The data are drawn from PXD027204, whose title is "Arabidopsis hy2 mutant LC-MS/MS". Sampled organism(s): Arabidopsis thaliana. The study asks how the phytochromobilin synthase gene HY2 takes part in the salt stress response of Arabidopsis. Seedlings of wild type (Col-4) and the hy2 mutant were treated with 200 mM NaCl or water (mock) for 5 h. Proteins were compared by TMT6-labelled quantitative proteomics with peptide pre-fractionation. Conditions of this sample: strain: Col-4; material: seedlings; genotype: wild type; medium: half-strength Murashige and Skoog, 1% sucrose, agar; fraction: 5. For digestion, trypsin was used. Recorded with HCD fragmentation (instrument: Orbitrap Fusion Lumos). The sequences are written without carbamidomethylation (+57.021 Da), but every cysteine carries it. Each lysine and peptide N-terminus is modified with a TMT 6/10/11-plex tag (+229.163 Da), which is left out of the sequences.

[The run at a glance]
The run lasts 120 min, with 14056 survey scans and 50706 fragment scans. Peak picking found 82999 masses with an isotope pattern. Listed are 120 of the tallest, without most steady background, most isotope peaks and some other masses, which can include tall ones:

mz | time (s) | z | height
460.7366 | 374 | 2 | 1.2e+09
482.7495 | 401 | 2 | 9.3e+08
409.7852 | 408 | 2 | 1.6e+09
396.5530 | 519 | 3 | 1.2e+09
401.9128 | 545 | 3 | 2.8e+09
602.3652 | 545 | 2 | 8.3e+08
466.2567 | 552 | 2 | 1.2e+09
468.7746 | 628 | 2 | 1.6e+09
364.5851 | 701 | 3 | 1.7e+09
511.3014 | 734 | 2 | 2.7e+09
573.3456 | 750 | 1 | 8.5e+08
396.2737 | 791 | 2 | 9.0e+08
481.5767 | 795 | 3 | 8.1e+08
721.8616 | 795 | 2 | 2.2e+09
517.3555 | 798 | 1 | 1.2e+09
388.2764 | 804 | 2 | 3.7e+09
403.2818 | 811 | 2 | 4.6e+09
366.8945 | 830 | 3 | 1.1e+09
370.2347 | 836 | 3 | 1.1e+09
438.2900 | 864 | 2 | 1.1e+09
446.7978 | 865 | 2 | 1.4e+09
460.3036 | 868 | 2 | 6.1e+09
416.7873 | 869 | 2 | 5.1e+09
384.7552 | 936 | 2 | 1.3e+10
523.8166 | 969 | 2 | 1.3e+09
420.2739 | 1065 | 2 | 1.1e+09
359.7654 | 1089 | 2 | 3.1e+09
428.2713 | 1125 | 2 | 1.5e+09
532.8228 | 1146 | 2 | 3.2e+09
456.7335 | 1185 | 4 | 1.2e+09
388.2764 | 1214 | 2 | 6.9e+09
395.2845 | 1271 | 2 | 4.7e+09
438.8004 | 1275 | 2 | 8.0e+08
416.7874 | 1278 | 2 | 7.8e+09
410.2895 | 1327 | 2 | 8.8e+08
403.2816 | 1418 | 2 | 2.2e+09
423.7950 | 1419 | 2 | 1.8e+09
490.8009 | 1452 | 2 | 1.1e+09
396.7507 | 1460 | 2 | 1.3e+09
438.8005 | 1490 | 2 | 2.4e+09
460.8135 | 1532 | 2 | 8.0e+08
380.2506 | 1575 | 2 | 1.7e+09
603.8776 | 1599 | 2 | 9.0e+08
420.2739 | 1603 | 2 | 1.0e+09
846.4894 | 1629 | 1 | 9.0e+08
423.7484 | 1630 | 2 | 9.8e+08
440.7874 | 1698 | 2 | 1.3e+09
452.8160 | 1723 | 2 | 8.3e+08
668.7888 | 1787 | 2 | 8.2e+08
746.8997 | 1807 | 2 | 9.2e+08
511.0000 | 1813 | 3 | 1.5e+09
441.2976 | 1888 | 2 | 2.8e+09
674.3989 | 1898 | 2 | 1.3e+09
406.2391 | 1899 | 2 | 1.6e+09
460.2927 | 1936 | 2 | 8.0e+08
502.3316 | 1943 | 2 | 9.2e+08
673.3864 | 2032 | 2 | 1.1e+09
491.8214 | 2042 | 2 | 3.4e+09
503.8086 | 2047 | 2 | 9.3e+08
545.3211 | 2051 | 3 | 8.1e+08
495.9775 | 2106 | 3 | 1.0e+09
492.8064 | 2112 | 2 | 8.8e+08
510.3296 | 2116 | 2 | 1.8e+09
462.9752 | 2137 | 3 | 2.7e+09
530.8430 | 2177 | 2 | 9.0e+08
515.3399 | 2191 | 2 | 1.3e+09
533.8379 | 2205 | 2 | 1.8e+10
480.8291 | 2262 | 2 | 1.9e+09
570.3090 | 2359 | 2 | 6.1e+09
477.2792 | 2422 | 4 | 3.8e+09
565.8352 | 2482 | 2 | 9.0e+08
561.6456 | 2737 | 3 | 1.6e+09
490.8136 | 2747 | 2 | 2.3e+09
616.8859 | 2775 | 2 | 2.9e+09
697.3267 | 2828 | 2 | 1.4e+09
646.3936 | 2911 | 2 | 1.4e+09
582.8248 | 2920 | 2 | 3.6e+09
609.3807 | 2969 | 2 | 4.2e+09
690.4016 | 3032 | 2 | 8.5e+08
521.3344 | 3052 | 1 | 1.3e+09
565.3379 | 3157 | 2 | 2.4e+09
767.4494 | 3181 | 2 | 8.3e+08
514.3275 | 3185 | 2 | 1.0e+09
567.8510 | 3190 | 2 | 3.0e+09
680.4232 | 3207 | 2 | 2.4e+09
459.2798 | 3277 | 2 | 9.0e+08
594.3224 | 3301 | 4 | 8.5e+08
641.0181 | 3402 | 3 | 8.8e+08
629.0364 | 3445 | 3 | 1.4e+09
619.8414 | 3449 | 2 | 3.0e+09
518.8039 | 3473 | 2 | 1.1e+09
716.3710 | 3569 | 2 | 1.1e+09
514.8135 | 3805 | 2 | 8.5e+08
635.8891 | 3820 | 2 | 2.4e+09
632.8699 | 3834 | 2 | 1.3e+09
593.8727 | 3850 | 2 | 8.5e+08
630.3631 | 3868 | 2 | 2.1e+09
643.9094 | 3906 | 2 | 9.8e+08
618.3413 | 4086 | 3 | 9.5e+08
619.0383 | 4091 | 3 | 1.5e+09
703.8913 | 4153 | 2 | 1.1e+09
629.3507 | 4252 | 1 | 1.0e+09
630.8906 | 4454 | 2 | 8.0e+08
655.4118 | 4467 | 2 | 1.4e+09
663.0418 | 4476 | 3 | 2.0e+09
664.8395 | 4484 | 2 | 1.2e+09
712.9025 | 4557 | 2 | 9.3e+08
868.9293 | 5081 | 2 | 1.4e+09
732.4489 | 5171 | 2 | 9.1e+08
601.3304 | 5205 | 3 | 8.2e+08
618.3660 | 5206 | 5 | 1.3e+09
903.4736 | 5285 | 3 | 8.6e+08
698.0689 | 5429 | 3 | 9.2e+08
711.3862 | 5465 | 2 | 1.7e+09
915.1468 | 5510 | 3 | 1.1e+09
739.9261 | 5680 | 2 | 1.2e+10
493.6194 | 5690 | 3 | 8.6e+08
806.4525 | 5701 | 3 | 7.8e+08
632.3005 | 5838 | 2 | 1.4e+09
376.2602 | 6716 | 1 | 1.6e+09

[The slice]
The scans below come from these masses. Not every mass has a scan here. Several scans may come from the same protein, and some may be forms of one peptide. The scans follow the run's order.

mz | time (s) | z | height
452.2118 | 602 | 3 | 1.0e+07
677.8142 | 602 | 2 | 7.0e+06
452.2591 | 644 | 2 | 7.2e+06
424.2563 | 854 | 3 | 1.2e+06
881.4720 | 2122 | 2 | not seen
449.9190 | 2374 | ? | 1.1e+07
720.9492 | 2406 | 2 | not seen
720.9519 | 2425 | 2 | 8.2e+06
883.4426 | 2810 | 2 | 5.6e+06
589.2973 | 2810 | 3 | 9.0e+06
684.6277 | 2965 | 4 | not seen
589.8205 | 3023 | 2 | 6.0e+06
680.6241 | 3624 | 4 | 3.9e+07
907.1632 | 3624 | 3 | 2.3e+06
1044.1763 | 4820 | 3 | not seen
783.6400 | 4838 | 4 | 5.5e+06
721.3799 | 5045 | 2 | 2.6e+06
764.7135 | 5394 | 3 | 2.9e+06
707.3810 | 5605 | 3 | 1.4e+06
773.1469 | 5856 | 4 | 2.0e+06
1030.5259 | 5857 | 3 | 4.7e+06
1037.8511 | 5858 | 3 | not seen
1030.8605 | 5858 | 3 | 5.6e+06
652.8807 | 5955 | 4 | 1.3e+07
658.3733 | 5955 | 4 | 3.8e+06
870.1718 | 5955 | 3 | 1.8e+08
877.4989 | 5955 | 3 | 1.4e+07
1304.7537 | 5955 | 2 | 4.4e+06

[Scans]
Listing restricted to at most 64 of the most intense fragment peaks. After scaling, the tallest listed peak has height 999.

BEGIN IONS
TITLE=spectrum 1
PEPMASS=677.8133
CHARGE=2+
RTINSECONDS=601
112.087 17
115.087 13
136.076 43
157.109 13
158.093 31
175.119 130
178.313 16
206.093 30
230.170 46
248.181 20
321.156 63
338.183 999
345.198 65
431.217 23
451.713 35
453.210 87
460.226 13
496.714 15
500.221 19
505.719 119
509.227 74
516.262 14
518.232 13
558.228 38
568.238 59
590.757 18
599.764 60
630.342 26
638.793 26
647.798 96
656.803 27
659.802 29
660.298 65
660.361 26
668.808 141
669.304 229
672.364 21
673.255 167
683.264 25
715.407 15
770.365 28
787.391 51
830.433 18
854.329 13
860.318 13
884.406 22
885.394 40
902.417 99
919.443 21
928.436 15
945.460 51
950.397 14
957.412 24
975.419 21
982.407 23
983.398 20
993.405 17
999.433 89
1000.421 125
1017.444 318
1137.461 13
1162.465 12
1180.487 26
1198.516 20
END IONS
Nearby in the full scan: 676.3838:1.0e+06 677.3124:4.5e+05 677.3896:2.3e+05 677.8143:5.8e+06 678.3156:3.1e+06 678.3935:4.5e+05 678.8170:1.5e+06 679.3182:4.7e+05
Interpreted peaks: [(175.119, "y1 +R"), (338.183, "y2 +Y"), (453.210, "y3 +D"), (568.238, "y4 +D"), (683.264, "y5 +D"), (505.719, "y8++ +GNR"), (345.198, "b1 +D"), (516.262, "b3 +GN"), (672.364, "b4 +R"), (787.391, "b5 +D"), (902.417, "b6 +D"), (451.713, "b6++"), (1017.444, "b7 +D"), (509.227, "b7++"), (590.757, "b8++ +Y"), (157.109, "y1-H2O"), (158.093, "y1-NH3"), (321.156, "y2-NH3"), (993.405, "y8-NH3"), (496.714, "y8-H2O++"), (770.365, "b5-NH3"), (884.406, "b6-H2O"), (885.394, "b6-NH3"), (999.433, "b7-H2O"), (1000.421, "b7-NH3"), (500.221, "b7-H2O++"), (668.808, "parent-H2O++"), (669.304, "parent-NH3++"), (112.087, "immonium R-NH3"), (136.076, "immonium Y"), (230.170, "intact tag")]
Leading candidate: DGNRDDDYR (confidence 99%)
Source protein: Clathrin interactor EPSIN 2 (EPSIN2, Q67YI9)

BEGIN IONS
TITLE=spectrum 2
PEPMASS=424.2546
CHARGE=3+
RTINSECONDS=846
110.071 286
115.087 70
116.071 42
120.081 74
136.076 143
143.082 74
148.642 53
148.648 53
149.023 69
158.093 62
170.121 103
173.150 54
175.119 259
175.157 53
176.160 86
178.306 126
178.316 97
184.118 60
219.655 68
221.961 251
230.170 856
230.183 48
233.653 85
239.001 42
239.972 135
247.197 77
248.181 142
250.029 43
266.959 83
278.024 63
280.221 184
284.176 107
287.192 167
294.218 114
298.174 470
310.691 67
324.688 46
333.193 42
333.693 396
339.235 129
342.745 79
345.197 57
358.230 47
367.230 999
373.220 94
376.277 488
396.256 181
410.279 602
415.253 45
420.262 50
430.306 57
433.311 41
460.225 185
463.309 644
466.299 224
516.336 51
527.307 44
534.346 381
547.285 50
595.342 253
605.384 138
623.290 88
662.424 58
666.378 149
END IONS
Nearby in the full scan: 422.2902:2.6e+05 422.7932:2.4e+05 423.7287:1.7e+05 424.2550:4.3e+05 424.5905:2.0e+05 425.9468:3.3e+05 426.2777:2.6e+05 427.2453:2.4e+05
Interpreted peaks: [(376.277, "y1 +K"), (463.309, "y2 +S"), (534.346, "y3 +A"), (605.384, "y4 +A"), (367.230, "b1 +H"), (184.118, "b1++"), (466.299, "b2 +V"), (233.653, "b2++"), (595.342, "b3 +E"), (298.174, "b3++"), (666.378, "b4 +A"), (333.693, "b4++"), (516.336, "y3-H2O"), (324.688, "b4-H2O++"), (339.235, "a1"), (115.087, "internal AA-CO"), (143.082, "internal AA"), (110.071, "immonium H"), (230.170, "intact tag")]
Leading candidate: HVEAAASK (confidence 99%)
Source protein: SKP1-like protein 1A (SKP1A, Q39255)

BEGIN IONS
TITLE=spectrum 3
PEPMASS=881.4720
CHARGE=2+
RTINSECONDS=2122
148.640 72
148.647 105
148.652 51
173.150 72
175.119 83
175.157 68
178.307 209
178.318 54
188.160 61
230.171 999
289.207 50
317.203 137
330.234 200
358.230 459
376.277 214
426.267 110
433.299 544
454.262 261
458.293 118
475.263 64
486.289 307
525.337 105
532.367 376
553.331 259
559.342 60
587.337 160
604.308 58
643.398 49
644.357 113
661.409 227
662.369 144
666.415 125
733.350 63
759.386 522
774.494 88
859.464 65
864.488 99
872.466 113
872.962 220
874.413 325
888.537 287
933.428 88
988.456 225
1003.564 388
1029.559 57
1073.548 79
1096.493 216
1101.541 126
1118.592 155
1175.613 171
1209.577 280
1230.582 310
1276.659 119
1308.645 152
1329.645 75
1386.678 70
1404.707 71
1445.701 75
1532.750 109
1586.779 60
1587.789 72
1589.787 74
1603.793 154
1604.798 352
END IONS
Interpreted peaks: [(376.277, "y1 +K"), (433.299, "y2 +G"), (532.367, "y3 +V"), (661.409, "y4 +E"), (774.494, "y5 +I"), (888.537, "y6 +N"), (1003.564, "y7 +D"), (1118.592, "y8 +N(+0.98)"), (1175.613, "y9 +G"), (1276.659, "y10 +T"), (358.230, "b1 +Q"), (486.289, "b2 +Q"), (587.337, "b3 +T"), (644.357, "b4 +G"), (759.386, "b5 +N(+0.98)"), (874.413, "b6 +D"), (988.456, "b7 +N"), (1101.541, "b8 +I"), (1230.582, "b9 +E"), (1329.645, "b10 +V"), (1386.678, "b11 +G"), (643.398, "y4-H2O"), (330.234, "a1"), (458.293, "a2"), (559.342, "a3"), (1073.548, "a8"), (872.466, "parent-H2O++"), (872.962, "parent-NH3++"), (230.171, "intact tag")]
Leading candidate: QQTGN(+0.98)DNIEVGK (confidence 99%)
Source protein: Metacaspase-4 (AMC4, O64517)

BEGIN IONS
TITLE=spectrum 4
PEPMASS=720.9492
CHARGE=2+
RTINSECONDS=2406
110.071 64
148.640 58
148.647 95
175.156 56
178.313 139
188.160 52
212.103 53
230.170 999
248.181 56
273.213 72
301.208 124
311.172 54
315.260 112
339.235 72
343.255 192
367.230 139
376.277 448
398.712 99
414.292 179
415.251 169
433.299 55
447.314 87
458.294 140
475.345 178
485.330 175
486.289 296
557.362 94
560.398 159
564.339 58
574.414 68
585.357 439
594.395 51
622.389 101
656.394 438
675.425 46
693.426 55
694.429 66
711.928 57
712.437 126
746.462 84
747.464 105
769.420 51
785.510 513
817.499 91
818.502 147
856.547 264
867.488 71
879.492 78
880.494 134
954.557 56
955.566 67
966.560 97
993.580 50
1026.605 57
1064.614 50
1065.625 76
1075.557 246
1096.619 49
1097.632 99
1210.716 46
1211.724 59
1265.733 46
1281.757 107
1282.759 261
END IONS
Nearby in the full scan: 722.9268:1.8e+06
Interpreted peaks: [(376.277, "y1 +K"), (475.345, "y2 +V"), (574.414, "y3 +V"), (785.510, "y5 +PN"), (856.547, "y6 +A"), (301.208, "b1 +A"), (415.251, "b2 +N"), (486.289, "b3 +A"), (585.357, "b4 +V"), (656.394, "b5 +A"), (867.488, "b7 +PN"), (966.560, "b8 +V"), (1065.625, "b9 +V"), (273.213, "a1"), (458.294, "a3"), (557.362, "a4"), (712.437, "parent-NH3++"), (311.172, "internal PNV"), (230.170, "intact tag")]
Leading candidate: ANAVAPNVVK (confidence 99%)
Source protein: Tropinone reductase homolog At2g29320 (At2g29320, Q9ZW15) (or a close relative)
Looks chimeric with: IAAHAADLAK (2+, m/z 719.95): b2 414.292, y2 447.314, b3 485.330, y3 560.398, b4 622.389, y4 675.425, b5 693.426, y5 746.462, y6 817.499, b7 879.492, y7 954.557

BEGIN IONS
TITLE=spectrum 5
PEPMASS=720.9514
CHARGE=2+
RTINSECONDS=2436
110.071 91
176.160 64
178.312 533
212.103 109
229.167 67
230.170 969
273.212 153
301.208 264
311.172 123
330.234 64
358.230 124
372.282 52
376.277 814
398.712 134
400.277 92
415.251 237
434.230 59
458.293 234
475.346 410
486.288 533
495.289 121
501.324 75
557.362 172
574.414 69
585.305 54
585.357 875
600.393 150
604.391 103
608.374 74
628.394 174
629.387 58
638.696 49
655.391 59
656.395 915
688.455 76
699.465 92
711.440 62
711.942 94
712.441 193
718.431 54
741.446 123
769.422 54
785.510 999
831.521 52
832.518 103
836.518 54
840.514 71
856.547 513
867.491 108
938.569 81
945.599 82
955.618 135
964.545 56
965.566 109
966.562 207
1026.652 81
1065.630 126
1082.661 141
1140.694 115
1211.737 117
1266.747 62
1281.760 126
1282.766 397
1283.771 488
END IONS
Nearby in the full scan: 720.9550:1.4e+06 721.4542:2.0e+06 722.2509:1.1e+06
Same precursor as scan 4. Shared peaks include scan 4's b7, b8, b9, y1, y2, y3, y5 and y6.
Interpreted peaks: [(376.277, "y1 +K"), (475.346, "y2 +V"), (574.414, "y3 +V"), (688.455, "y4 +N"), (785.510, "y5 +P"), (856.547, "y6 +A"), (955.618, "y7 +V"), (1026.652, "y8 +A"), (1140.694, "y9 +N"), (301.208, "b1 +A"), (415.251, "b2 +N"), (486.288, "b3 +A"), (585.357, "b4 +V"), (656.395, "b5 +A"), (867.491, "b7 +PN"), (966.562, "b8 +V"), (1065.630, "b9 +V"), (273.212, "a1"), (458.293, "a3"), (557.362, "a4"), (938.569, "a8"), (711.942, "parent-H2O++"), (712.441, "parent-NH3++"), (212.103, "internal PN"), (311.172, "internal PNV"), (230.170, "intact tag")]
Leading candidate: ANAVAPNVVK (confidence 99%)
Source protein: Tropinone reductase homolog At2g29320 (At2g29320, Q9ZW15) (or a close relative)
Looks chimeric with: GITVVHEVK (2+, m/z 720.45): b2 400.277, b3 501.324, b4 600.393, y3 604.391, b5 699.465, y4 741.446, b6 836.518, y5 840.514, b7 965.566

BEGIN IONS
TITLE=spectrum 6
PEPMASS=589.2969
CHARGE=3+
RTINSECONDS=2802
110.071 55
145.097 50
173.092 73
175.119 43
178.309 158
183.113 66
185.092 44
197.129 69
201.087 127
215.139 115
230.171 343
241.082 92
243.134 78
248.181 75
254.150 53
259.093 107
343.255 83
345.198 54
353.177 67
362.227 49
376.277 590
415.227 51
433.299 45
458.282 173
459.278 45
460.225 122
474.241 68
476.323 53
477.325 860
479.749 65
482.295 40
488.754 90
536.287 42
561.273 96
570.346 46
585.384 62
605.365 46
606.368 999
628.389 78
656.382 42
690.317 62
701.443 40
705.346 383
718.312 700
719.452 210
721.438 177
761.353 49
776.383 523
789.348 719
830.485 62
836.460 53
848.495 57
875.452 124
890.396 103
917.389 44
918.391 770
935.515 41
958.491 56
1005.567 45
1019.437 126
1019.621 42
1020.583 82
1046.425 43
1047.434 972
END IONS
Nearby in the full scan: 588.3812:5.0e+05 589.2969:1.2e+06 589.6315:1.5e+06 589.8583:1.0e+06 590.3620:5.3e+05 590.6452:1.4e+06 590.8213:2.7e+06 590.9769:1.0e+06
Interpreted peaks: [(376.277, "y1 +K"), (477.325, "y2 +T"), (606.368, "y3 +E"), (719.452, "y4 +I"), (848.495, "y5 +E"), (345.198, "b1 +D"), (474.241, "b2 +E"), (718.312, "b4 +DE"), (789.348, "b5 +A"), (918.391, "b6 +E"), (1047.434, "b7 +E"), (701.443, "y4-H2O"), (830.485, "y5-H2O"), (561.273, "a3"), (690.317, "a4"), (761.353, "a5"), (890.396, "a6"), (1019.437, "a7"), (173.092, "internal EA-CO"), (201.087, "internal EA"), (215.139, "internal EI-CO"), (241.082, "internal EE-H2O"), (243.134, "internal EI"), (259.093, "internal EE"), (230.171, "intact tag")]
Leading candidate: DEDEAEEIETK (confidence 99%)
Source protein: Metacaspase-4 (AMC4, O64517)

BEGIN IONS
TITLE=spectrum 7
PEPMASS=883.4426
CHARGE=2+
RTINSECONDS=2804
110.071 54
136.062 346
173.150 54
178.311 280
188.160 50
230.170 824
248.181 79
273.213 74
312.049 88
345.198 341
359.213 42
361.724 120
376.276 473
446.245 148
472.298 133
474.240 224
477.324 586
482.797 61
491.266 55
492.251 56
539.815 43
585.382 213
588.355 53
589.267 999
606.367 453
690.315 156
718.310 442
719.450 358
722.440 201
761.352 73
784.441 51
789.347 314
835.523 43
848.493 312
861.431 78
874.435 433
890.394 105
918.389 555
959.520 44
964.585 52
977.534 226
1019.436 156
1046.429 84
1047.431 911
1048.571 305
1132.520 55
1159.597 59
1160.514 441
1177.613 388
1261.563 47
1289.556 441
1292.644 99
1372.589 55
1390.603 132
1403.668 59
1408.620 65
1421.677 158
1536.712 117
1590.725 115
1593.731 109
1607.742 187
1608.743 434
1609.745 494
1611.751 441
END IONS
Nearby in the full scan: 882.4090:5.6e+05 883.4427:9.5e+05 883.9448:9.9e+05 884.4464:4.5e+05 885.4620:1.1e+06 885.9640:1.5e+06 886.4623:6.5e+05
Same neutral mass as scan 6, at another charge and at about the same time. Shared peaks include scan 6's b5, b6, b7, y1, y2, y3, y4 and y5.
Interpreted peaks: [(376.276, "y1 +K"), (477.324, "y2 +T"), (606.367, "y3 +E"), (719.450, "y4 +I"), (848.493, "y5 +E"), (977.534, "y6 +E"), (1048.571, "y7 +A"), (1177.613, "y8 +E"), (1292.644, "y9 +D"), (1421.677, "y10 +E"), (345.198, "b1 +D"), (474.240, "b2 +E"), (589.267, "b3 +D"), (718.310, "b4 +E"), (789.347, "b5 +A"), (918.389, "b6 +E"), (1047.431, "b7 +E"), (1160.514, "b8 +I"), (1289.556, "b9 +E"), (1390.603, "b10 +T"), (588.355, "y3-H2O"), (959.520, "y6-H2O"), (1159.597, "y8-H2O"), (1403.668, "y10-H2O"), (1372.589, "b10-H2O"), (446.245, "a2"), (690.315, "a4"), (761.352, "a5"), (890.394, "a6"), (1019.436, "a7"), (1132.520, "a8"), (1261.563, "a9"), (874.435, "parent-H2O++"), (230.170, "intact tag")]
Leading candidate: DEDEAEEIETK (confidence 99%)
Source protein: Metacaspase-4 (AMC4, O64517)

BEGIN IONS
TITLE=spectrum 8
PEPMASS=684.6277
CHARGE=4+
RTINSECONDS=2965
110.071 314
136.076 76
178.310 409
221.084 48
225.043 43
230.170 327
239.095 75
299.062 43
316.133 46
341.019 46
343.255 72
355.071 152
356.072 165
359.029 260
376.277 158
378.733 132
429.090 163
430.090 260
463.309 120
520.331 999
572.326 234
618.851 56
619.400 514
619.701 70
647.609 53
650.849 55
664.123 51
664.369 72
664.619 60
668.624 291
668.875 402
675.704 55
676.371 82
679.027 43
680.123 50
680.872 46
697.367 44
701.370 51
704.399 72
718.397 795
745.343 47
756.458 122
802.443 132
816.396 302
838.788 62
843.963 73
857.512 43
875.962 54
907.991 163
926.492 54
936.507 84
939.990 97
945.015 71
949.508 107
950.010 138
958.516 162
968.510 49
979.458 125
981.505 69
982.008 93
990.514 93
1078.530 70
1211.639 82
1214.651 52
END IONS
Interpreted peaks: [(376.277, "y1 +K"), (463.309, "y2 +S"), (520.331, "y3 +G"), (619.400, "y4 +V"), (756.458, "y5 +H"), (378.733, "y5++"), (857.512, "y6 +T"), (650.849, "y10++"), (343.255, "b1 +L"), (572.326, "b3 +ND"), (701.370, "b4 +E"), (816.396, "b5 +D"), (979.458, "b6 +Y"), (1078.530, "b7 +V"), (718.397, "b8++ +K"), (802.443, "b10++ +PA"), (875.962, "b11++ +M(+15.99)"), (939.990, "b12++ +Q"), (990.514, "b13++ +T"), (618.851, "y10-CH4SO++"), (981.505, "b13-H2O++"), (982.008, "b13-NH3++"), (668.624, "parent-CH4SO++++"), (680.123, "parent-H2O++++"), (316.133, "internal PAM(+15.99)"), (110.071, "immonium H"), (136.076, "immonium Y"), (230.170, "intact tag"), (668.875, "parent-CH4SO++++ M+1")]
Leading candidate: LNDEDYVKPAM(+15.99)QTHVGSK (confidence 90%)
Source protein: Metacaspase-4 (AMC4, O64517)

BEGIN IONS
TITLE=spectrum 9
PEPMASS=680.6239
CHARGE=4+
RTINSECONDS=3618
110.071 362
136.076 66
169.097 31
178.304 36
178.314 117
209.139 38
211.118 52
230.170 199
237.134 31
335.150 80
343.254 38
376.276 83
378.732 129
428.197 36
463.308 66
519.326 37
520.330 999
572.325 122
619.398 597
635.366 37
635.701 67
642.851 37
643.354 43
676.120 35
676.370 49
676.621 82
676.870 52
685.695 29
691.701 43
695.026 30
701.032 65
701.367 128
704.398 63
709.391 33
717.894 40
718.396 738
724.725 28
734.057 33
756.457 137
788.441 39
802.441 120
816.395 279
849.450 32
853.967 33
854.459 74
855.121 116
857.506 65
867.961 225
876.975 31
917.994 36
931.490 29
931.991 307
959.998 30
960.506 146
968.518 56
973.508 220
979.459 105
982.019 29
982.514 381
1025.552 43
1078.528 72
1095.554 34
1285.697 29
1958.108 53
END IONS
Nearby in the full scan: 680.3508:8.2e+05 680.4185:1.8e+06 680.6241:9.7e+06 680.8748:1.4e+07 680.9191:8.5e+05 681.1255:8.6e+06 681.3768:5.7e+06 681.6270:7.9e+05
Compared with scan 8, the neutral mass is about 16.02 Da lighter. Recurring here: scan 8's b10++, y1, y2, y3, y4, y5, y5++ and y6. Moved by the same mass, divided by the ion's charge: scan 8's b11++ to 867.961, b12++ to 931.991, b13++ to 982.514, y10++ to 642.851.
Interpreted peaks: [(376.276, "y1 +K"), (463.308, "y2 +S"), (520.330, "y3 +G"), (619.398, "y4 +V"), (756.457, "y5 +H"), (378.732, "y5++"), (857.506, "y6 +T"), (642.851, "y10++"), (635.366, "y13+++ +YVK"), (343.254, "b1 +L"), (572.325, "b3 +ND"), (701.367, "b4 +E"), (816.395, "b5 +D"), (979.459, "b6 +Y"), (1078.528, "b7 +V"), (718.396, "b8++ +K"), (802.441, "b10++ +PA"), (867.961, "b11++ +M"), (931.991, "b12++ +Q"), (982.514, "b13++ +T"), (701.032, "b14+++ +H"), (734.057, "b15+++ +V"), (709.391, "b8-H2O++"), (973.508, "b13-H2O++"), (676.120, "parent-H2O++++"), (676.370, "parent-NH3++++"), (169.097, "internal PA"), (209.139, "internal HV-CO"), (237.134, "internal HV"), (428.197, "internal PAMQ"), (110.071, "immonium H"), (136.076, "immonium Y"), (230.170, "intact tag"), (635.701, "y13+++ M+1"), (643.354, "y10++ M+1"), (676.621, "parent-NH3++++ M+1"), (676.870, "parent-NH3++++ M+2")]
Leading candidate: LNDEDYVKPAMQTHVGSK (confidence 99%)
Source protein: Metacaspase-4 (AMC4, O64517)

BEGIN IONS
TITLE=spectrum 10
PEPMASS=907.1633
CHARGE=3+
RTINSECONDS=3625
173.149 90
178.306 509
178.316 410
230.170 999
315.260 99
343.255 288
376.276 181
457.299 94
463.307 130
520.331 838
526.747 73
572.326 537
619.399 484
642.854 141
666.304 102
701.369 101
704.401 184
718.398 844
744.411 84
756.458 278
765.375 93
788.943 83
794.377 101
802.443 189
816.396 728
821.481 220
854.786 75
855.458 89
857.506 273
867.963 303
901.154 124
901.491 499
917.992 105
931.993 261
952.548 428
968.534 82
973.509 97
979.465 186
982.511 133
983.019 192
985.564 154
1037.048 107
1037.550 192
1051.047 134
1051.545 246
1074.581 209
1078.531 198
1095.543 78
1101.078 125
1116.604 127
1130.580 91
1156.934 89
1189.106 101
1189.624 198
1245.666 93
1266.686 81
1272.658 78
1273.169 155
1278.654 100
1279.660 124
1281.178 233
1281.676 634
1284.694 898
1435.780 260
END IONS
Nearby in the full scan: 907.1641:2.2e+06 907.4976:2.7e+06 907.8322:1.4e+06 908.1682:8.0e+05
Same neutral mass as scan 9, in a different charge state and at about the same time. Shared peaks include scan 9's b13++, y1, y2, y3, y4, y5, y6 and y10++.
Interpreted peaks: [(376.276, "y1 +K"), (463.307, "y2 +S"), (520.331, "y3 +G"), (619.399, "y4 +V"), (756.458, "y5 +H"), (857.506, "y6 +T"), (985.564, "y7 +Q"), (1116.604, "y8 +M"), (1284.694, "y10 +PA"), (642.854, "y10++"), (821.481, "y11++ +K"), (952.548, "y13++ +YV"), (1074.581, "y15++ +ED"), (343.255, "b1 +L"), (457.299, "b2 +N"), (572.326, "b3 +D"), (701.369, "b4 +E"), (816.396, "b5 +D"), (979.465, "b6 +Y"), (1078.531, "b7 +V"), (1435.780, "b8 +K"), (718.398, "b8++"), (802.443, "b10++ +PA"), (867.963, "b11++ +M"), (931.993, "b12++ +Q"), (982.511, "b13++ +T"), (1051.047, "b14++ +H"), (968.534, "y7-NH3"), (1266.686, "y10-H2O"), (973.509, "b13-H2O++"), (315.260, "a1"), (901.154, "parent-H2O+++"), (901.491, "parent-NH3+++"), (666.304, "internal PAMQTH"), (230.170, "intact tag"), (983.019, "b13++ M+1"), (1051.545, "b14++ M+1")]
Leading candidate: LNDEDYVKPAMQTHVGSK (confidence 99%)
Source protein: Metacaspase-4 (AMC4, O64517)

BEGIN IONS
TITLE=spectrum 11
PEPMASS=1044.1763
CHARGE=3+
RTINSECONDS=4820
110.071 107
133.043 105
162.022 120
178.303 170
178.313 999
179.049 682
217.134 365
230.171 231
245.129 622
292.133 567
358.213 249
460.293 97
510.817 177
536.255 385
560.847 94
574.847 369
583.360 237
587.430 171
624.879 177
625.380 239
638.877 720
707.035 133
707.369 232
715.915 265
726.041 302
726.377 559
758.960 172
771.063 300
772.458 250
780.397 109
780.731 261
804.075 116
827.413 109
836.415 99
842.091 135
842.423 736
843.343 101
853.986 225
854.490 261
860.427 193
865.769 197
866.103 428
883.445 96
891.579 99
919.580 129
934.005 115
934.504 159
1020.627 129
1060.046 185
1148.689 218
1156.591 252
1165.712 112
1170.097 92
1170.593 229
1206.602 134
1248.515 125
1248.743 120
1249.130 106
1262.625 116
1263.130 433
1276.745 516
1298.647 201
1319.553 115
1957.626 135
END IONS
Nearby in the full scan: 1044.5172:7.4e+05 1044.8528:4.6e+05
Interpreted peaks: [(179.049, "y1 +C"), (292.133, "y2 +I"), (536.255, "y4 +PF"), (587.430, "b1 +K"), (919.580, "b4 +QGF"), (460.293, "b4++"), (1020.627, "b5 +T"), (510.817, "b5++"), (1148.689, "b6 +Q"), (574.847, "b6++"), (1276.745, "b7 +Q"), (638.877, "b7++"), (715.915, "b9++ +PG"), (772.458, "b10++ +L"), (853.986, "b11++ +Y"), (934.005, "b12++ +C"), (1060.046, "b14++ +HD"), (1170.097, "b16++ +GY"), (1262.625, "b18++ +AN"), (891.579, "a4"), (1248.743, "a7"), (358.213, "internal PFI"), (110.071, "immonium H"), (133.043, "immonium C(cam)"), (230.171, "intact tag"), (854.490, "b11++ M+1"), (934.504, "b12++ M+1"), (1170.593, "b16++ M+1")]
Leading candidate: KQGFTQQPGLYCHDGYANAPFIC (confidence 90%)
Source protein: Metacaspase-4 (AMC4, O64517)

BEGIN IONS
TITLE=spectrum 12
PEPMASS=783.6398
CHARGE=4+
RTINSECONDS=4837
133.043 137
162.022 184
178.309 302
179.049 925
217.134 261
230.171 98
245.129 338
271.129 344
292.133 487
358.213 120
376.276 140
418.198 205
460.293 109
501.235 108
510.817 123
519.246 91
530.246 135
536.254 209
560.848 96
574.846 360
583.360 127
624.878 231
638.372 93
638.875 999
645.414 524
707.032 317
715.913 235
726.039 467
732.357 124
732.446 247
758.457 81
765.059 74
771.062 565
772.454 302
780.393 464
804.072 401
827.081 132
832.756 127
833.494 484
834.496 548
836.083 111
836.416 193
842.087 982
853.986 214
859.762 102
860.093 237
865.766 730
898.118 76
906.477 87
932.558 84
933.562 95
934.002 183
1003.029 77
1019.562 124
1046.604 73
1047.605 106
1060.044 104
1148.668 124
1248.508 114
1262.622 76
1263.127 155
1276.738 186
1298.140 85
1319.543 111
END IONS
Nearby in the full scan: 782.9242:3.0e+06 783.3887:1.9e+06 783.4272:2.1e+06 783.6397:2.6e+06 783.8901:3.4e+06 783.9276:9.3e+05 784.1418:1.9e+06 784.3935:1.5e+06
Interpreted peaks: [(179.049, "y1 +C"), (292.133, "y2 +I"), (536.254, "y4 +PF"), (460.293, "b4++"), (510.817, "b5++ +T"), (574.846, "b6++ +Q"), (1276.738, "b7 +Q"), (638.875, "b7++"), (715.913, "b9++ +PG"), (772.454, "b10++ +L"), (853.986, "b11++ +Y"), (934.002, "b12++ +C"), (1060.044, "b14++ +HD"), (707.032, "b14+++"), (726.039, "b15+++ +G"), (780.393, "b16+++ +Y"), (804.072, "b17+++ +A"), (1262.622, "b18++ +N"), (842.087, "b18+++"), (1298.140, "b19++ +A"), (865.766, "b19+++"), (898.118, "b20+++ +P"), (217.134, "internal PF-CO"), (245.129, "internal PF"), (358.213, "internal PFI"), (133.043, "immonium C(cam)"), (230.171, "intact tag"), (1263.127, "b18++ M+1")]
Leading candidate: KQGFTQQPGLYCHDGYANAPFIC picked at isotope +1 (confidence 99%)
Source protein: Metacaspase-4 (AMC4, O64517)

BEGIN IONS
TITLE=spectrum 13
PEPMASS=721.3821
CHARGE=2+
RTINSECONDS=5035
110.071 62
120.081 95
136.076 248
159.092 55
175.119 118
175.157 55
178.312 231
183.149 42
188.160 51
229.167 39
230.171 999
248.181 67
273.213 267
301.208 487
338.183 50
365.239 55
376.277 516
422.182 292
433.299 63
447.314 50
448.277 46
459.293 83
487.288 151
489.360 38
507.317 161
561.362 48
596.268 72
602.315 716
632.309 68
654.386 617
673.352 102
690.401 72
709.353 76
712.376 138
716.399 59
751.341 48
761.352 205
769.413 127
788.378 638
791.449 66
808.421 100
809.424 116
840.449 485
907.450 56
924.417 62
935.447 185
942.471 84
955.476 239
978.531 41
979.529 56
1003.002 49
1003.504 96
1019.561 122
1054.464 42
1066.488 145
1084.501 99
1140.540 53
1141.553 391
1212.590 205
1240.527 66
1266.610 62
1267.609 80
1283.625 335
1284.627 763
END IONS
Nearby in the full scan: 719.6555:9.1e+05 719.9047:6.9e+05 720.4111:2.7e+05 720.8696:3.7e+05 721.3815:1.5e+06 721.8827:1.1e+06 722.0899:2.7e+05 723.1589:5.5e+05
Interpreted peaks: [(376.277, "y1 +K"), (507.317, "y2 +M"), (654.386, "y3 +F"), (769.413, "y4 +D"), (840.449, "y5 +A"), (955.476, "y6 +D"), (1141.553, "y7 +W"), (301.208, "b1 +A"), (487.288, "b2 +W"), (602.315, "b3 +D"), (673.352, "b4 +A"), (788.378, "b5 +D"), (935.447, "b6 +F"), (1066.488, "b7 +M"), (273.213, "a1"), (459.293, "a2"), (907.450, "a6"), (712.376, "parent-H2O++"), (120.081, "immonium F"), (159.092, "immonium W"), (230.171, "intact tag")]
Leading candidate: AWDADFMK (confidence 99%)
Source protein: SKP1-like protein 1A (SKP1A, Q39255)

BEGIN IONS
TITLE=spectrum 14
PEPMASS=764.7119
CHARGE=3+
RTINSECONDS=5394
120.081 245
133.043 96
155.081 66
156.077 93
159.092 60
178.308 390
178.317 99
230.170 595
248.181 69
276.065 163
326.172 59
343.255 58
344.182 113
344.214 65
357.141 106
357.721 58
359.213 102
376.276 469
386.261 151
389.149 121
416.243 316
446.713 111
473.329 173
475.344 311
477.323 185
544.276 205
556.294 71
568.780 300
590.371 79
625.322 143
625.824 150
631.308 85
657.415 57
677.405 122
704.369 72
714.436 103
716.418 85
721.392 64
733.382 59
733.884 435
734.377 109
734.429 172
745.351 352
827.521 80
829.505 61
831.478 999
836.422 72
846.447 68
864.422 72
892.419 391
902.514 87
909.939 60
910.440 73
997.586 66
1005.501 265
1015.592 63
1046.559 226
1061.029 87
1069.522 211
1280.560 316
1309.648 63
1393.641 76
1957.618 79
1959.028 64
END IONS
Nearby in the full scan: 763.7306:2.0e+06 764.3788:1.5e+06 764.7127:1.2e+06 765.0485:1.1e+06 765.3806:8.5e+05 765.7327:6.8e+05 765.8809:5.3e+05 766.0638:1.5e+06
Interpreted peaks: none
Leading candidate: none found

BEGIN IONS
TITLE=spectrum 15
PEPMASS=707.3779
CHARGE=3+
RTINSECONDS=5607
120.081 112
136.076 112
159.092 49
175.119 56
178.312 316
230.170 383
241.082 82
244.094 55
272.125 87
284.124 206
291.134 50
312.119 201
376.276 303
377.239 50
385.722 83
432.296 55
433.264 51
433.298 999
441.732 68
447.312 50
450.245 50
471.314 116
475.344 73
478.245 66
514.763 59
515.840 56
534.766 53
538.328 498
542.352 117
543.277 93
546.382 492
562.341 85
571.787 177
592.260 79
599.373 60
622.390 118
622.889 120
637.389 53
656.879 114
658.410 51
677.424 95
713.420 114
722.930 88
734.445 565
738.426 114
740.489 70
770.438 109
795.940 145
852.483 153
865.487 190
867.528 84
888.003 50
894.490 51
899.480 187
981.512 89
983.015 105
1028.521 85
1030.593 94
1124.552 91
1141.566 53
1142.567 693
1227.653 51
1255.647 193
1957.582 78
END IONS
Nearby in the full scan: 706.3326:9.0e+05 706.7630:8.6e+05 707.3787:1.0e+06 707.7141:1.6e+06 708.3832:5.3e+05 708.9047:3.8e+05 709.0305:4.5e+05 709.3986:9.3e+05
Interpreted peaks: [(376.276, "y1 +K"), (433.298, "y2 +G"), (546.382, "y3 +L"), (677.424, "y4 +M"), (734.445, "y5 +G"), (865.487, "y6 +M"), (471.314, "b2 +LQ"), (542.352, "b3 +A"), (599.373, "b4 +G"), (713.420, "b5 +N"), (770.438, "b6 +G"), (899.480, "b7 +E"), (1028.521, "b8 +E"), (1142.567, "b10 +GG"), (1255.647, "b11 +L"), (1124.552, "b10-H2O"), (1227.653, "a11"), (244.094, "internal EGG"), (230.170, "intact tag")]
Leading candidate: LQAGNGEEGGLMGMLGK (confidence 99%)
Source protein: Metacaspase-4 (AMC4, O64517)

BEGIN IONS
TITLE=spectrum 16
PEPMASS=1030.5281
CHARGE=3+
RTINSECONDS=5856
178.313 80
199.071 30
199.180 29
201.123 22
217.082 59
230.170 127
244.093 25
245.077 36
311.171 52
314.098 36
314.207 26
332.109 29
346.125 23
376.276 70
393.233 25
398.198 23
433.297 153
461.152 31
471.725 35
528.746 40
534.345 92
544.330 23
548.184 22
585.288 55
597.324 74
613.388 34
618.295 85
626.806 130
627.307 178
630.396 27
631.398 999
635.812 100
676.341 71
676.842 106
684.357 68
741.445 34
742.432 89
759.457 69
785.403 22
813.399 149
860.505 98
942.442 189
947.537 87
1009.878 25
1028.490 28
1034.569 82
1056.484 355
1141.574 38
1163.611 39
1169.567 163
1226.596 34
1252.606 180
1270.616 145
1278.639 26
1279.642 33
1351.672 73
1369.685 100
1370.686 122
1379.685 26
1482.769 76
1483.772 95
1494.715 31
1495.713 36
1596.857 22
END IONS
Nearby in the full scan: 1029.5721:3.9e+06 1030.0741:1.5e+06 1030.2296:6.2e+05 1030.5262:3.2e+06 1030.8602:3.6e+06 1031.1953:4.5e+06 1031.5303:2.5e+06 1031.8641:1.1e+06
Interpreted peaks: [(376.276, "y1 +K"), (433.297, "y2 +G"), (534.345, "y3 +T"), (631.398, "y4 +P"), (759.457, "y5 +Q"), (860.505, "y6 +T"), (947.537, "y7 +S"), (1034.569, "y8 +S"), (1163.611, "y9 +E"), (1278.639, "y10 +D"), (1379.685, "y11 +T"), (1494.715, "y12 +D"), (393.233, "b1 +Y"), (597.324, "b3 +GF"), (684.357, "b4 +S"), (813.399, "b5 +E"), (942.442, "b6 +E"), (1056.484, "b7 +N"), (1169.567, "b8 +I"), (1270.616, "b9 +T"), (1369.685, "b10 +V"), (1482.769, "b11 +L"), (613.388, "y4-H2O"), (741.445, "y5-H2O"), (742.432, "y5-NH3"), (1252.606, "b9-H2O"), (1351.672, "b10-H2O"), (785.403, "a5"), (1028.490, "a7"), (1141.574, "a8"), (199.071, "internal SE-H2O"), (201.123, "internal TV"), (217.082, "internal SE"), (244.093, "internal EN"), (245.077, "internal DE"), (314.098, "internal DTD-H2O"), (314.207, "internal ITV"), (332.109, "internal DTD"), (346.125, "internal SEE"), (461.152, "internal DTDE"), (230.170, "intact tag"), (1279.642, "y10 M+1"), (1370.686, "b10 M+1"), (1483.772, "b11 M+1"), (1495.713, "y12 M+1")]
Leading candidate: YGFSEENITVLIDTDESSTQPTGK (confidence 99%)
Source protein: Metacaspase-4 (AMC4, O64517)

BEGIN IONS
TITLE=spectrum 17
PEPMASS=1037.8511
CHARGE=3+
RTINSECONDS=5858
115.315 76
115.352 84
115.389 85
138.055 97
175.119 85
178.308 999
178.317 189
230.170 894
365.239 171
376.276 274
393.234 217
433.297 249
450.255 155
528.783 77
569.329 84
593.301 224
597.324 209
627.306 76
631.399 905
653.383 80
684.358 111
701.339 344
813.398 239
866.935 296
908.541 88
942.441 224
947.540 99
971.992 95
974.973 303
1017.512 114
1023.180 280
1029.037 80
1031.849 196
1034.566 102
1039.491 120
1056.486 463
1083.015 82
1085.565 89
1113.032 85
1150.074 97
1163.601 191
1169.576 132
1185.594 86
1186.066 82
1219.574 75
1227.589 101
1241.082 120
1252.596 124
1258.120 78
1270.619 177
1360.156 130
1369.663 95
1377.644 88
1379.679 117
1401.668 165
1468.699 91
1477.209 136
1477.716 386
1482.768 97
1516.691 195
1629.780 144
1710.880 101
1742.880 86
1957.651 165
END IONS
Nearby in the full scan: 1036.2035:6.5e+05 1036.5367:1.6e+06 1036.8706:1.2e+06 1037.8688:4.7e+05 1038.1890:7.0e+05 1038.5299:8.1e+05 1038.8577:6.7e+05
Against scan 16, the neutral mass is about 21.97 Da heavier. Recurring here: that scan's b8, b9, b11, y1, y2, y4, y7 and y8. Moved by the same mass: scan 16's y9 to 1185.594, y11 to 1401.668, y12 to 1516.691.
Interpreted peaks: [(376.276, "y1 +K"), (433.297, "y2 +G"), (631.399, "y4 +PT"), (947.540, "y7 +STQ"), (1034.566, "y8 +S"), (1185.594, "y9 +E(+21.98)"), (593.301, "y9++"), (1401.668, "y11 +TD"), (701.339, "y11++"), (1516.691, "y12 +D"), (1629.780, "y13 +I"), (1742.880, "y14 +L"), (971.992, "y16++ +TV"), (1085.565, "y18++ +NI"), (1150.074, "y19++ +E"), (1258.120, "y21++ +SE"), (1360.156, "y23++ +GF"), (393.234, "b1 +Y"), (450.255, "b2 +G"), (597.324, "b3 +F"), (684.358, "b4 +S"), (813.398, "b5 +E"), (942.441, "b6 +E"), (1056.486, "b7 +N"), (1169.576, "b8 +I"), (1270.619, "b9 +T"), (1482.768, "b11 +VL"), (1710.880, "b13 +ID"), (1252.596, "b9-H2O"), (365.239, "a1"), (569.329, "a3"), (1031.849, "parent-H2O+++"), (230.170, "intact tag")]
Leading candidate: YGFSEENITVLIDTDESSTQPTGK plus a sodium ion in place of a proton (+21.982 Da), site not determined (confidence 90%)
Source protein: Metacaspase-4 (AMC4, O64517)

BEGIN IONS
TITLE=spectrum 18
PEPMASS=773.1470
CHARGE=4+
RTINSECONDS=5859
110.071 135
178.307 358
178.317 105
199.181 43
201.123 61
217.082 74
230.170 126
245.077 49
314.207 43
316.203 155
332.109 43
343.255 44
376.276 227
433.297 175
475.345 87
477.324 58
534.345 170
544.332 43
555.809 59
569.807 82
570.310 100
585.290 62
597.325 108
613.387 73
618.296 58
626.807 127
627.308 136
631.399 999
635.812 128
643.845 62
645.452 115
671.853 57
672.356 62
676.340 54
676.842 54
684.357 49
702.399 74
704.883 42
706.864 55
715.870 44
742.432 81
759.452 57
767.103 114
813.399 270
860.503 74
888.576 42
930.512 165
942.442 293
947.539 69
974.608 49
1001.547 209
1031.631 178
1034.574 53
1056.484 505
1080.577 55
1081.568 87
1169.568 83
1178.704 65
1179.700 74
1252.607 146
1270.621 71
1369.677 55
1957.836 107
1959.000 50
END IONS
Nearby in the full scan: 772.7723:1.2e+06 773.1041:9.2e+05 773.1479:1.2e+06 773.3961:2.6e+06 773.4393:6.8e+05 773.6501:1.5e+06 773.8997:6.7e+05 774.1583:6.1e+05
Same neutral mass as scan 16, at another charge and at about the same time. Shared peaks include that scan's y1, y2, y3, y4, y5, y6, y7 and y8.
Interpreted peaks: [(376.276, "y1 +K"), (433.297, "y2 +G"), (534.345, "y3 +T"), (631.399, "y4 +P"), (316.203, "y4++"), (759.452, "y5 +Q"), (860.503, "y6 +T"), (947.539, "y7 +S"), (1034.574, "y8 +S"), (597.325, "b3 +YGF"), (684.357, "b4 +S"), (813.399, "b5 +E"), (942.442, "b6 +E"), (1056.484, "b7 +N"), (1169.568, "b8 +I"), (1270.621, "b9 +T"), (1369.677, "b10 +V"), (613.387, "y4-H2O"), (742.432, "y5-NH3"), (930.512, "y7-NH3"), (1252.607, "b9-H2O"), (201.123, "internal TV"), (217.082, "internal SE"), (245.077, "internal DE"), (314.207, "internal ITV"), (332.109, "internal DTD"), (230.170, "intact tag")]
Leading candidate: YGFSEENITVLIDTDESSTQPTGK (confidence 99%)
Source protein: Metacaspase-4 (AMC4, O64517)

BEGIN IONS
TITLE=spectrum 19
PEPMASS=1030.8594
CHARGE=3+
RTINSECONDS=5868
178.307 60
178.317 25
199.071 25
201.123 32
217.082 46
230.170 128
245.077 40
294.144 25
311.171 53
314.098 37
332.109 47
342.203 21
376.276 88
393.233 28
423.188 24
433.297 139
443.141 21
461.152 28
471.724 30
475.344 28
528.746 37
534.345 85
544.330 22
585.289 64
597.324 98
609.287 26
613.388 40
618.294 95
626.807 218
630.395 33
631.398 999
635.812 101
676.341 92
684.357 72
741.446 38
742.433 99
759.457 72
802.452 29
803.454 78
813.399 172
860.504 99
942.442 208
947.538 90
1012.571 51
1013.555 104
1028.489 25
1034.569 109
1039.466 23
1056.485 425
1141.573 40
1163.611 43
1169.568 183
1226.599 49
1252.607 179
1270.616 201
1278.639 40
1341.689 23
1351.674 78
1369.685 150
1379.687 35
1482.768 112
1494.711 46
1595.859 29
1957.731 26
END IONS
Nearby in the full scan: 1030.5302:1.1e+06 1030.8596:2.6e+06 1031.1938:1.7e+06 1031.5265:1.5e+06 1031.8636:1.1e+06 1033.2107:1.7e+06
Interpreted peaks: [(376.276, "y1 +K"), (433.297, "y2 +G"), (534.345, "y3 +T"), (631.398, "y4 +P"), (759.457, "y5 +Q"), (860.504, "y6 +T"), (947.538, "y7 +S"), (1034.569, "y8 +S"), (1163.611, "y9 +E"), (1278.639, "y10 +D"), (1379.687, "y11 +T"), (1494.711, "y12 +D"), (393.233, "b1 +Y"), (597.324, "b3 +GF"), (684.357, "b4 +S"), (813.399, "b5 +E"), (942.442, "b6 +E"), (1056.485, "b7 +N"), (1169.568, "b8 +I"), (1270.616, "b9 +T"), (1369.685, "b10 +V"), (1482.768, "b11 +L"), (1595.859, "b12 +I"), (613.388, "y4-H2O"), (741.446, "y5-H2O"), (742.433, "y5-NH3"), (1039.466, "b7-NH3"), (1252.607, "b9-H2O"), (1351.674, "b10-H2O"), (1028.489, "a7"), (1141.573, "a8"), (1341.689, "a10"), (199.071, "internal SE-H2O"), (201.123, "internal TV"), (217.082, "internal SE"), (245.077, "internal DE"), (314.098, "internal DTD-H2O"), (332.109, "internal DTD"), (342.203, "internal LID"), (461.152, "internal DTDE"), (230.170, "intact tag")]
Leading candidate: YGFSEENITVLIDTDESSTQPTGK picked at isotope +1 (confidence 99%)
Source protein: Metacaspase-4 (AMC4, O64517)

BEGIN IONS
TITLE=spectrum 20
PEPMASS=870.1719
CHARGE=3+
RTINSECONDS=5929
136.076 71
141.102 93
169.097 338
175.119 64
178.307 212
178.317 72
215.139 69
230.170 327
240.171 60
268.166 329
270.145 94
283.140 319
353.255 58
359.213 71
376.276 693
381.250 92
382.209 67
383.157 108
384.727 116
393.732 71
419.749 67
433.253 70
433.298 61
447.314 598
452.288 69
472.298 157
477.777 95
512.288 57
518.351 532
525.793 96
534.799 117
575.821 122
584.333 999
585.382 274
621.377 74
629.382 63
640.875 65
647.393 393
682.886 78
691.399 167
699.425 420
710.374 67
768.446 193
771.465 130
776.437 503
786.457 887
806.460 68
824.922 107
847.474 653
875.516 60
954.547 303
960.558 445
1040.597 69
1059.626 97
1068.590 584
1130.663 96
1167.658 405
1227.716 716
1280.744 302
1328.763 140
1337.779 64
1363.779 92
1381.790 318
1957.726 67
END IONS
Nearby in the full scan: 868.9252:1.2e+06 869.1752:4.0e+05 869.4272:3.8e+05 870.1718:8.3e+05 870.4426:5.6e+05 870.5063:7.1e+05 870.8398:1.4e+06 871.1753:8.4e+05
Interpreted peaks: [(376.276, "y1 +K"), (447.314, "y2 +A"), (518.351, "y3 +A"), (647.393, "y4 +E"), (776.437, "y5 +E"), (847.474, "y6 +A"), (960.558, "y7 +L"), (1059.626, "y8 +V"), (1130.663, "y9 +A"), (1227.716, "y10 +P"), (1328.763, "y11 +T"), (359.213, "b1 +E"), (472.298, "b2 +L"), (585.382, "b3 +I"), (699.425, "b4 +N"), (786.457, "b5 +S"), (954.547, "b7 +PA"), (1068.590, "b8 +N"), (1167.658, "b9 +V"), (1280.744, "b10 +L"), (1381.790, "b11 +T"), (629.382, "y4-H2O"), (768.446, "b5-H2O"), (1363.779, "b11-H2O"), (1040.597, "a8"), (141.102, "internal PA-CO"), (169.097, "internal PA"), (215.139, "internal LT"), (268.166, "internal PAV"), (270.145, "internal TPA"), (283.140, "internal PAN"), (381.250, "internal PAVL"), (382.209, "internal PANV"), (452.288, "internal PAVLA"), (230.170, "intact tag")]
Leading candidate: ELINSPANVLTPAVLAEEAAK (confidence 99%)
Source protein: Leucine aminopeptidase 1 (LAP1, P30184)

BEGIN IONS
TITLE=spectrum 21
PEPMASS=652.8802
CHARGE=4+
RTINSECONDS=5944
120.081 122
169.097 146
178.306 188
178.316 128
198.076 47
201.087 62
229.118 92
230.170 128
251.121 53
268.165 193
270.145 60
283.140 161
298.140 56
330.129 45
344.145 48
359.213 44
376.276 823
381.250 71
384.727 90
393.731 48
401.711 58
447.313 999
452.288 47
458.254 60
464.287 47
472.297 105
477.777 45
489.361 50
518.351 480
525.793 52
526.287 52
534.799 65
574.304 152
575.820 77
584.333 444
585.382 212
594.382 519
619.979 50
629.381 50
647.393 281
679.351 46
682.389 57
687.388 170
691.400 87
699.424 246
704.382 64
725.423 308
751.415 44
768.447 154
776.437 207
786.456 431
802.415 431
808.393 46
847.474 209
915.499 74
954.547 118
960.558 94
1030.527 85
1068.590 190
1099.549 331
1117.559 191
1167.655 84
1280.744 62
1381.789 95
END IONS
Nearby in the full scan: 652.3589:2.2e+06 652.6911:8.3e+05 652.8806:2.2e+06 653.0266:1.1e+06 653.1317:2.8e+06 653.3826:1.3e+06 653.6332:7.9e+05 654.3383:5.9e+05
Same neutral mass as scan 20, at another charge and at about the same time. Shared peaks include that scan's b11, y1, y2, y3, y4, y5, y6 and y7.
Interpreted peaks: [(376.276, "y1 +K"), (447.313, "y2 +A"), (518.351, "y3 +A"), (647.393, "y4 +E"), (776.437, "y5 +E"), (847.474, "y6 +A"), (960.558, "y7 +L"), (359.213, "b1 +E"), (472.297, "b2 +L"), (585.382, "b3 +I"), (699.424, "b4 +N"), (786.456, "b5 +S"), (954.547, "b7 +PA"), (1068.590, "b8 +N"), (1167.655, "b9 +V"), (1280.744, "b10 +L"), (1381.789, "b11 +T"), (629.381, "y4-H2O"), (768.447, "b5-H2O"), (169.097, "internal PA"), (201.087, "internal AE"), (268.165, "internal PAV"), (270.145, "internal TPA"), (283.140, "internal PAN"), (330.129, "internal AEE"), (381.250, "internal PAVL"), (452.288, "internal PAVLA"), (230.170, "intact tag")]
Leading candidate: ELINSPANVLTPAVLAEEAAK (confidence 99%)
Source protein: Leucine aminopeptidase 1 (LAP1, P30184)
Looks chimeric with: NTEIDLDSLMFAK (3+, m/z 652.36): b3 574.304, y3 594.382, b4 687.388, y4 725.423, b5 802.415, b6 915.499, b7 1030.527, b8 1117.559

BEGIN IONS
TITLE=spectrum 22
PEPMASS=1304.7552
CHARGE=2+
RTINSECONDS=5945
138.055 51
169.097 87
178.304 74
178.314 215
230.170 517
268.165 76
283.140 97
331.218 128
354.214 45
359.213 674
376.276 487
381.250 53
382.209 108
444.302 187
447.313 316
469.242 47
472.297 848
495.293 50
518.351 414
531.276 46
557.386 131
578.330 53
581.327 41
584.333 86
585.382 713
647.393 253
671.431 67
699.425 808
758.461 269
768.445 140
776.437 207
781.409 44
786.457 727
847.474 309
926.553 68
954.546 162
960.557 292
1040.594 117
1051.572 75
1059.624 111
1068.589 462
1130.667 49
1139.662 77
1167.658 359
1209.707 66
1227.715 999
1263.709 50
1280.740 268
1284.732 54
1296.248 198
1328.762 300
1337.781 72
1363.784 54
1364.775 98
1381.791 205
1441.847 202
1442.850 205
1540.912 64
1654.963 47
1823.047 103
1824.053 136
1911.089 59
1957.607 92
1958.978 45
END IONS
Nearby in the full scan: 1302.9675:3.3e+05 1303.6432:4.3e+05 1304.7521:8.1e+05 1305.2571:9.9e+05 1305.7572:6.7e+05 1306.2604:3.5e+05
The same neutral mass as scan 20, at another charge and at about the same time. Shared peaks include that scan's y4, y5, y6, y7, y8, y9, y10 and y11.
Interpreted peaks: [(376.276, "y1 +K"), (447.313, "y2 +A"), (518.351, "y3 +A"), (647.393, "y4 +E"), (776.437, "y5 +E"), (847.474, "y6 +A"), (960.557, "y7 +L"), (1059.624, "y8 +V"), (1130.667, "y9 +A"), (1227.715, "y10 +P"), (1328.762, "y11 +T"), (1441.847, "y12 +L"), (1540.912, "y13 +V"), (1654.963, "y14 +N"), (1823.047, "y16 +PA"), (359.213, "b1 +E"), (472.297, "b2 +L"), (585.382, "b3 +I"), (699.425, "b4 +N"), (786.457, "b5 +S"), (954.546, "b7 +PA"), (1068.589, "b8 +N"), (1167.658, "b9 +V"), (1280.740, "b10 +L"), (1381.791, "b11 +T"), (1209.707, "y10-H2O"), (768.445, "b5-H2O"), (1051.572, "b8-NH3"), (1263.709, "b10-NH3"), (1363.784, "b11-H2O"), (1364.775, "b11-NH3"), (331.218, "a1"), (444.302, "a2"), (557.386, "a3"), (671.431, "a4"), (758.461, "a5"), (926.553, "a7"), (1040.594, "a8"), (1139.662, "a9"), (1296.248, "parent-NH3++"), (169.097, "internal PA"), (268.165, "internal PAV"), (283.140, "internal PAN"), (381.250, "internal PAVL"), (382.209, "internal PANV"), (495.293, "internal PANVL"), (581.327, "internal PAVLAE"), (230.170, "intact tag"), (1442.850, "y12 M+1"), (1824.053, "y16 M+1")]
Leading candidate: ELINSPANVLTPAVLAEEAAK (confidence 99%)
Source protein: Leucine aminopeptidase 1 (LAP1, P30184)

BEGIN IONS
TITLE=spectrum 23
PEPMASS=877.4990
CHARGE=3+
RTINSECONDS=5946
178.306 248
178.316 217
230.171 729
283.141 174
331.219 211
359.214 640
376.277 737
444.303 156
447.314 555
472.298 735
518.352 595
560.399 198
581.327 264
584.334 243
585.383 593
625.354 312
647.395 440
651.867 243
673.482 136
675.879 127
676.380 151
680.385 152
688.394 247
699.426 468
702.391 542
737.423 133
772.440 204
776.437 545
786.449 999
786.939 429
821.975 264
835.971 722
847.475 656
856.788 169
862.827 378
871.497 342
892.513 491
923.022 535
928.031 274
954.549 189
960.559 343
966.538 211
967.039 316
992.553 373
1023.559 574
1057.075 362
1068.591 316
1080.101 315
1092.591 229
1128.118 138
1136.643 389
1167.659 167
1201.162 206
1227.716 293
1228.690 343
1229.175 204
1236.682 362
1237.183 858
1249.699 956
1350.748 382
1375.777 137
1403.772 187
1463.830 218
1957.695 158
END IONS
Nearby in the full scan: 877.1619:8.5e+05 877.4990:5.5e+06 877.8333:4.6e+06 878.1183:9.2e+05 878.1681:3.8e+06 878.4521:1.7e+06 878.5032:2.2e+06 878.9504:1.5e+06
Interpreted peaks: none
Leading candidate: unassigned

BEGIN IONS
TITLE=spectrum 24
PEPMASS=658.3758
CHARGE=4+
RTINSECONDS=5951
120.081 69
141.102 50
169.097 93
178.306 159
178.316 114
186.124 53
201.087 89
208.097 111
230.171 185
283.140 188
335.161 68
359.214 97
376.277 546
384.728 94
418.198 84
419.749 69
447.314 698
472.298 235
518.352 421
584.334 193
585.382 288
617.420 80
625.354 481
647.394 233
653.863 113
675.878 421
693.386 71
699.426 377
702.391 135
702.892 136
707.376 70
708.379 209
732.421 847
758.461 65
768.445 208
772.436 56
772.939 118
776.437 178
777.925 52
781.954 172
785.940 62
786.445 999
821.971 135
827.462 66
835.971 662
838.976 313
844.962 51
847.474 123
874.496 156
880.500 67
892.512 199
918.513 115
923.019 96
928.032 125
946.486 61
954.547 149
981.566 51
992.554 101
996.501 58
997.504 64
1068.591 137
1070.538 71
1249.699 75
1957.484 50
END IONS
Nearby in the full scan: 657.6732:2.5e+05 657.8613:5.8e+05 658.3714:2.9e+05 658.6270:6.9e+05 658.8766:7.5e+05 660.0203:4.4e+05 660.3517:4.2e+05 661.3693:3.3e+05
Interpreted peaks: none
Leading candidate: none found

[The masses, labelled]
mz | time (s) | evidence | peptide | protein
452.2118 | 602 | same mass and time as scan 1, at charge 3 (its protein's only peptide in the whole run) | DGNRDDDYR | EPSIN2 (rests on one peptide)
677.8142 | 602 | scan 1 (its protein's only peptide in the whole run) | DGNRDDDYR | EPSIN2 (rests on one peptide)
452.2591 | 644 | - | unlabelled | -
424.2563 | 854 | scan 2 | HVEAAASK | SKP1A
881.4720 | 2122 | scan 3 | QQTGN(+0.98)DNIEVGK | AMC4
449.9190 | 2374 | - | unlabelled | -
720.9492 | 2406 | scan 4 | ANAVAPNVVK | At2g29320 (or a close relative)
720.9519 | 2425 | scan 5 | ANAVAPNVVK | At2g29320 (or a close relative)
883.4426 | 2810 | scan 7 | DEDEAEEIETK | AMC4
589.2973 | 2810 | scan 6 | DEDEAEEIETK | AMC4
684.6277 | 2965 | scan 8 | LNDEDYVKPAM(+15.99)QTHVGSK | AMC4
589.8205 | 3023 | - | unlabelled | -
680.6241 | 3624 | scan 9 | LNDEDYVKPAMQTHVGSK | AMC4
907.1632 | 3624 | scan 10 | LNDEDYVKPAMQTHVGSK | AMC4
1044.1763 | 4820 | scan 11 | KQGFTQQPGLYCHDGYANAPFIC | AMC4
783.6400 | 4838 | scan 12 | KQGFTQQPGLYCHDGYANAPFIC picked at isotope +1 | AMC4
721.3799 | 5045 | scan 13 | AWDADFMK | SKP1A
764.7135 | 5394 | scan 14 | unlabelled | -
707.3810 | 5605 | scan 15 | LQAGNGEEGGLMGMLGK | AMC4
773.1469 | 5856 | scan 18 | YGFSEENITVLIDTDESSTQPTGK | AMC4
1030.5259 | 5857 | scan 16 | YGFSEENITVLIDTDESSTQPTGK | AMC4
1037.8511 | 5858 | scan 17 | YGFSEENITVLIDTDESSTQPTGK with a sodium ion in place of a proton (+21.982 Da) (unlocalised) | AMC4
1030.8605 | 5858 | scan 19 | YGFSEENITVLIDTDESSTQPTGK picked at isotope +1 | AMC4
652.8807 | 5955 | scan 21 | ELINSPANVLTPAVLAEEAAK | LAP1
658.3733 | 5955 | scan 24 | unlabelled | -
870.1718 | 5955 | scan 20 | ELINSPANVLTPAVLAEEAAK | LAP1
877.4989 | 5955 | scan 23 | unlabelled | -
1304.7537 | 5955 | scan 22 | ELINSPANVLTPAVLAEEAAK | LAP1

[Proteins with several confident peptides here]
- Scans 2 and 13: 2 peptides of SKP1-like protein 1A (SKP1A, Q39255). These scans cover residues 62-69 and 85-92 of its 160 residues.
- Scans 3, 6, 7, 8, 9, 10, 11, 12, 15, 16, 17, 18 and 19: 6 peptides of Metacaspase-4 (AMC4, O64517). These scans cover residues 37-60, 200-210, 238-249, 277-293, 303-320 and 396-418 of its 418 residues.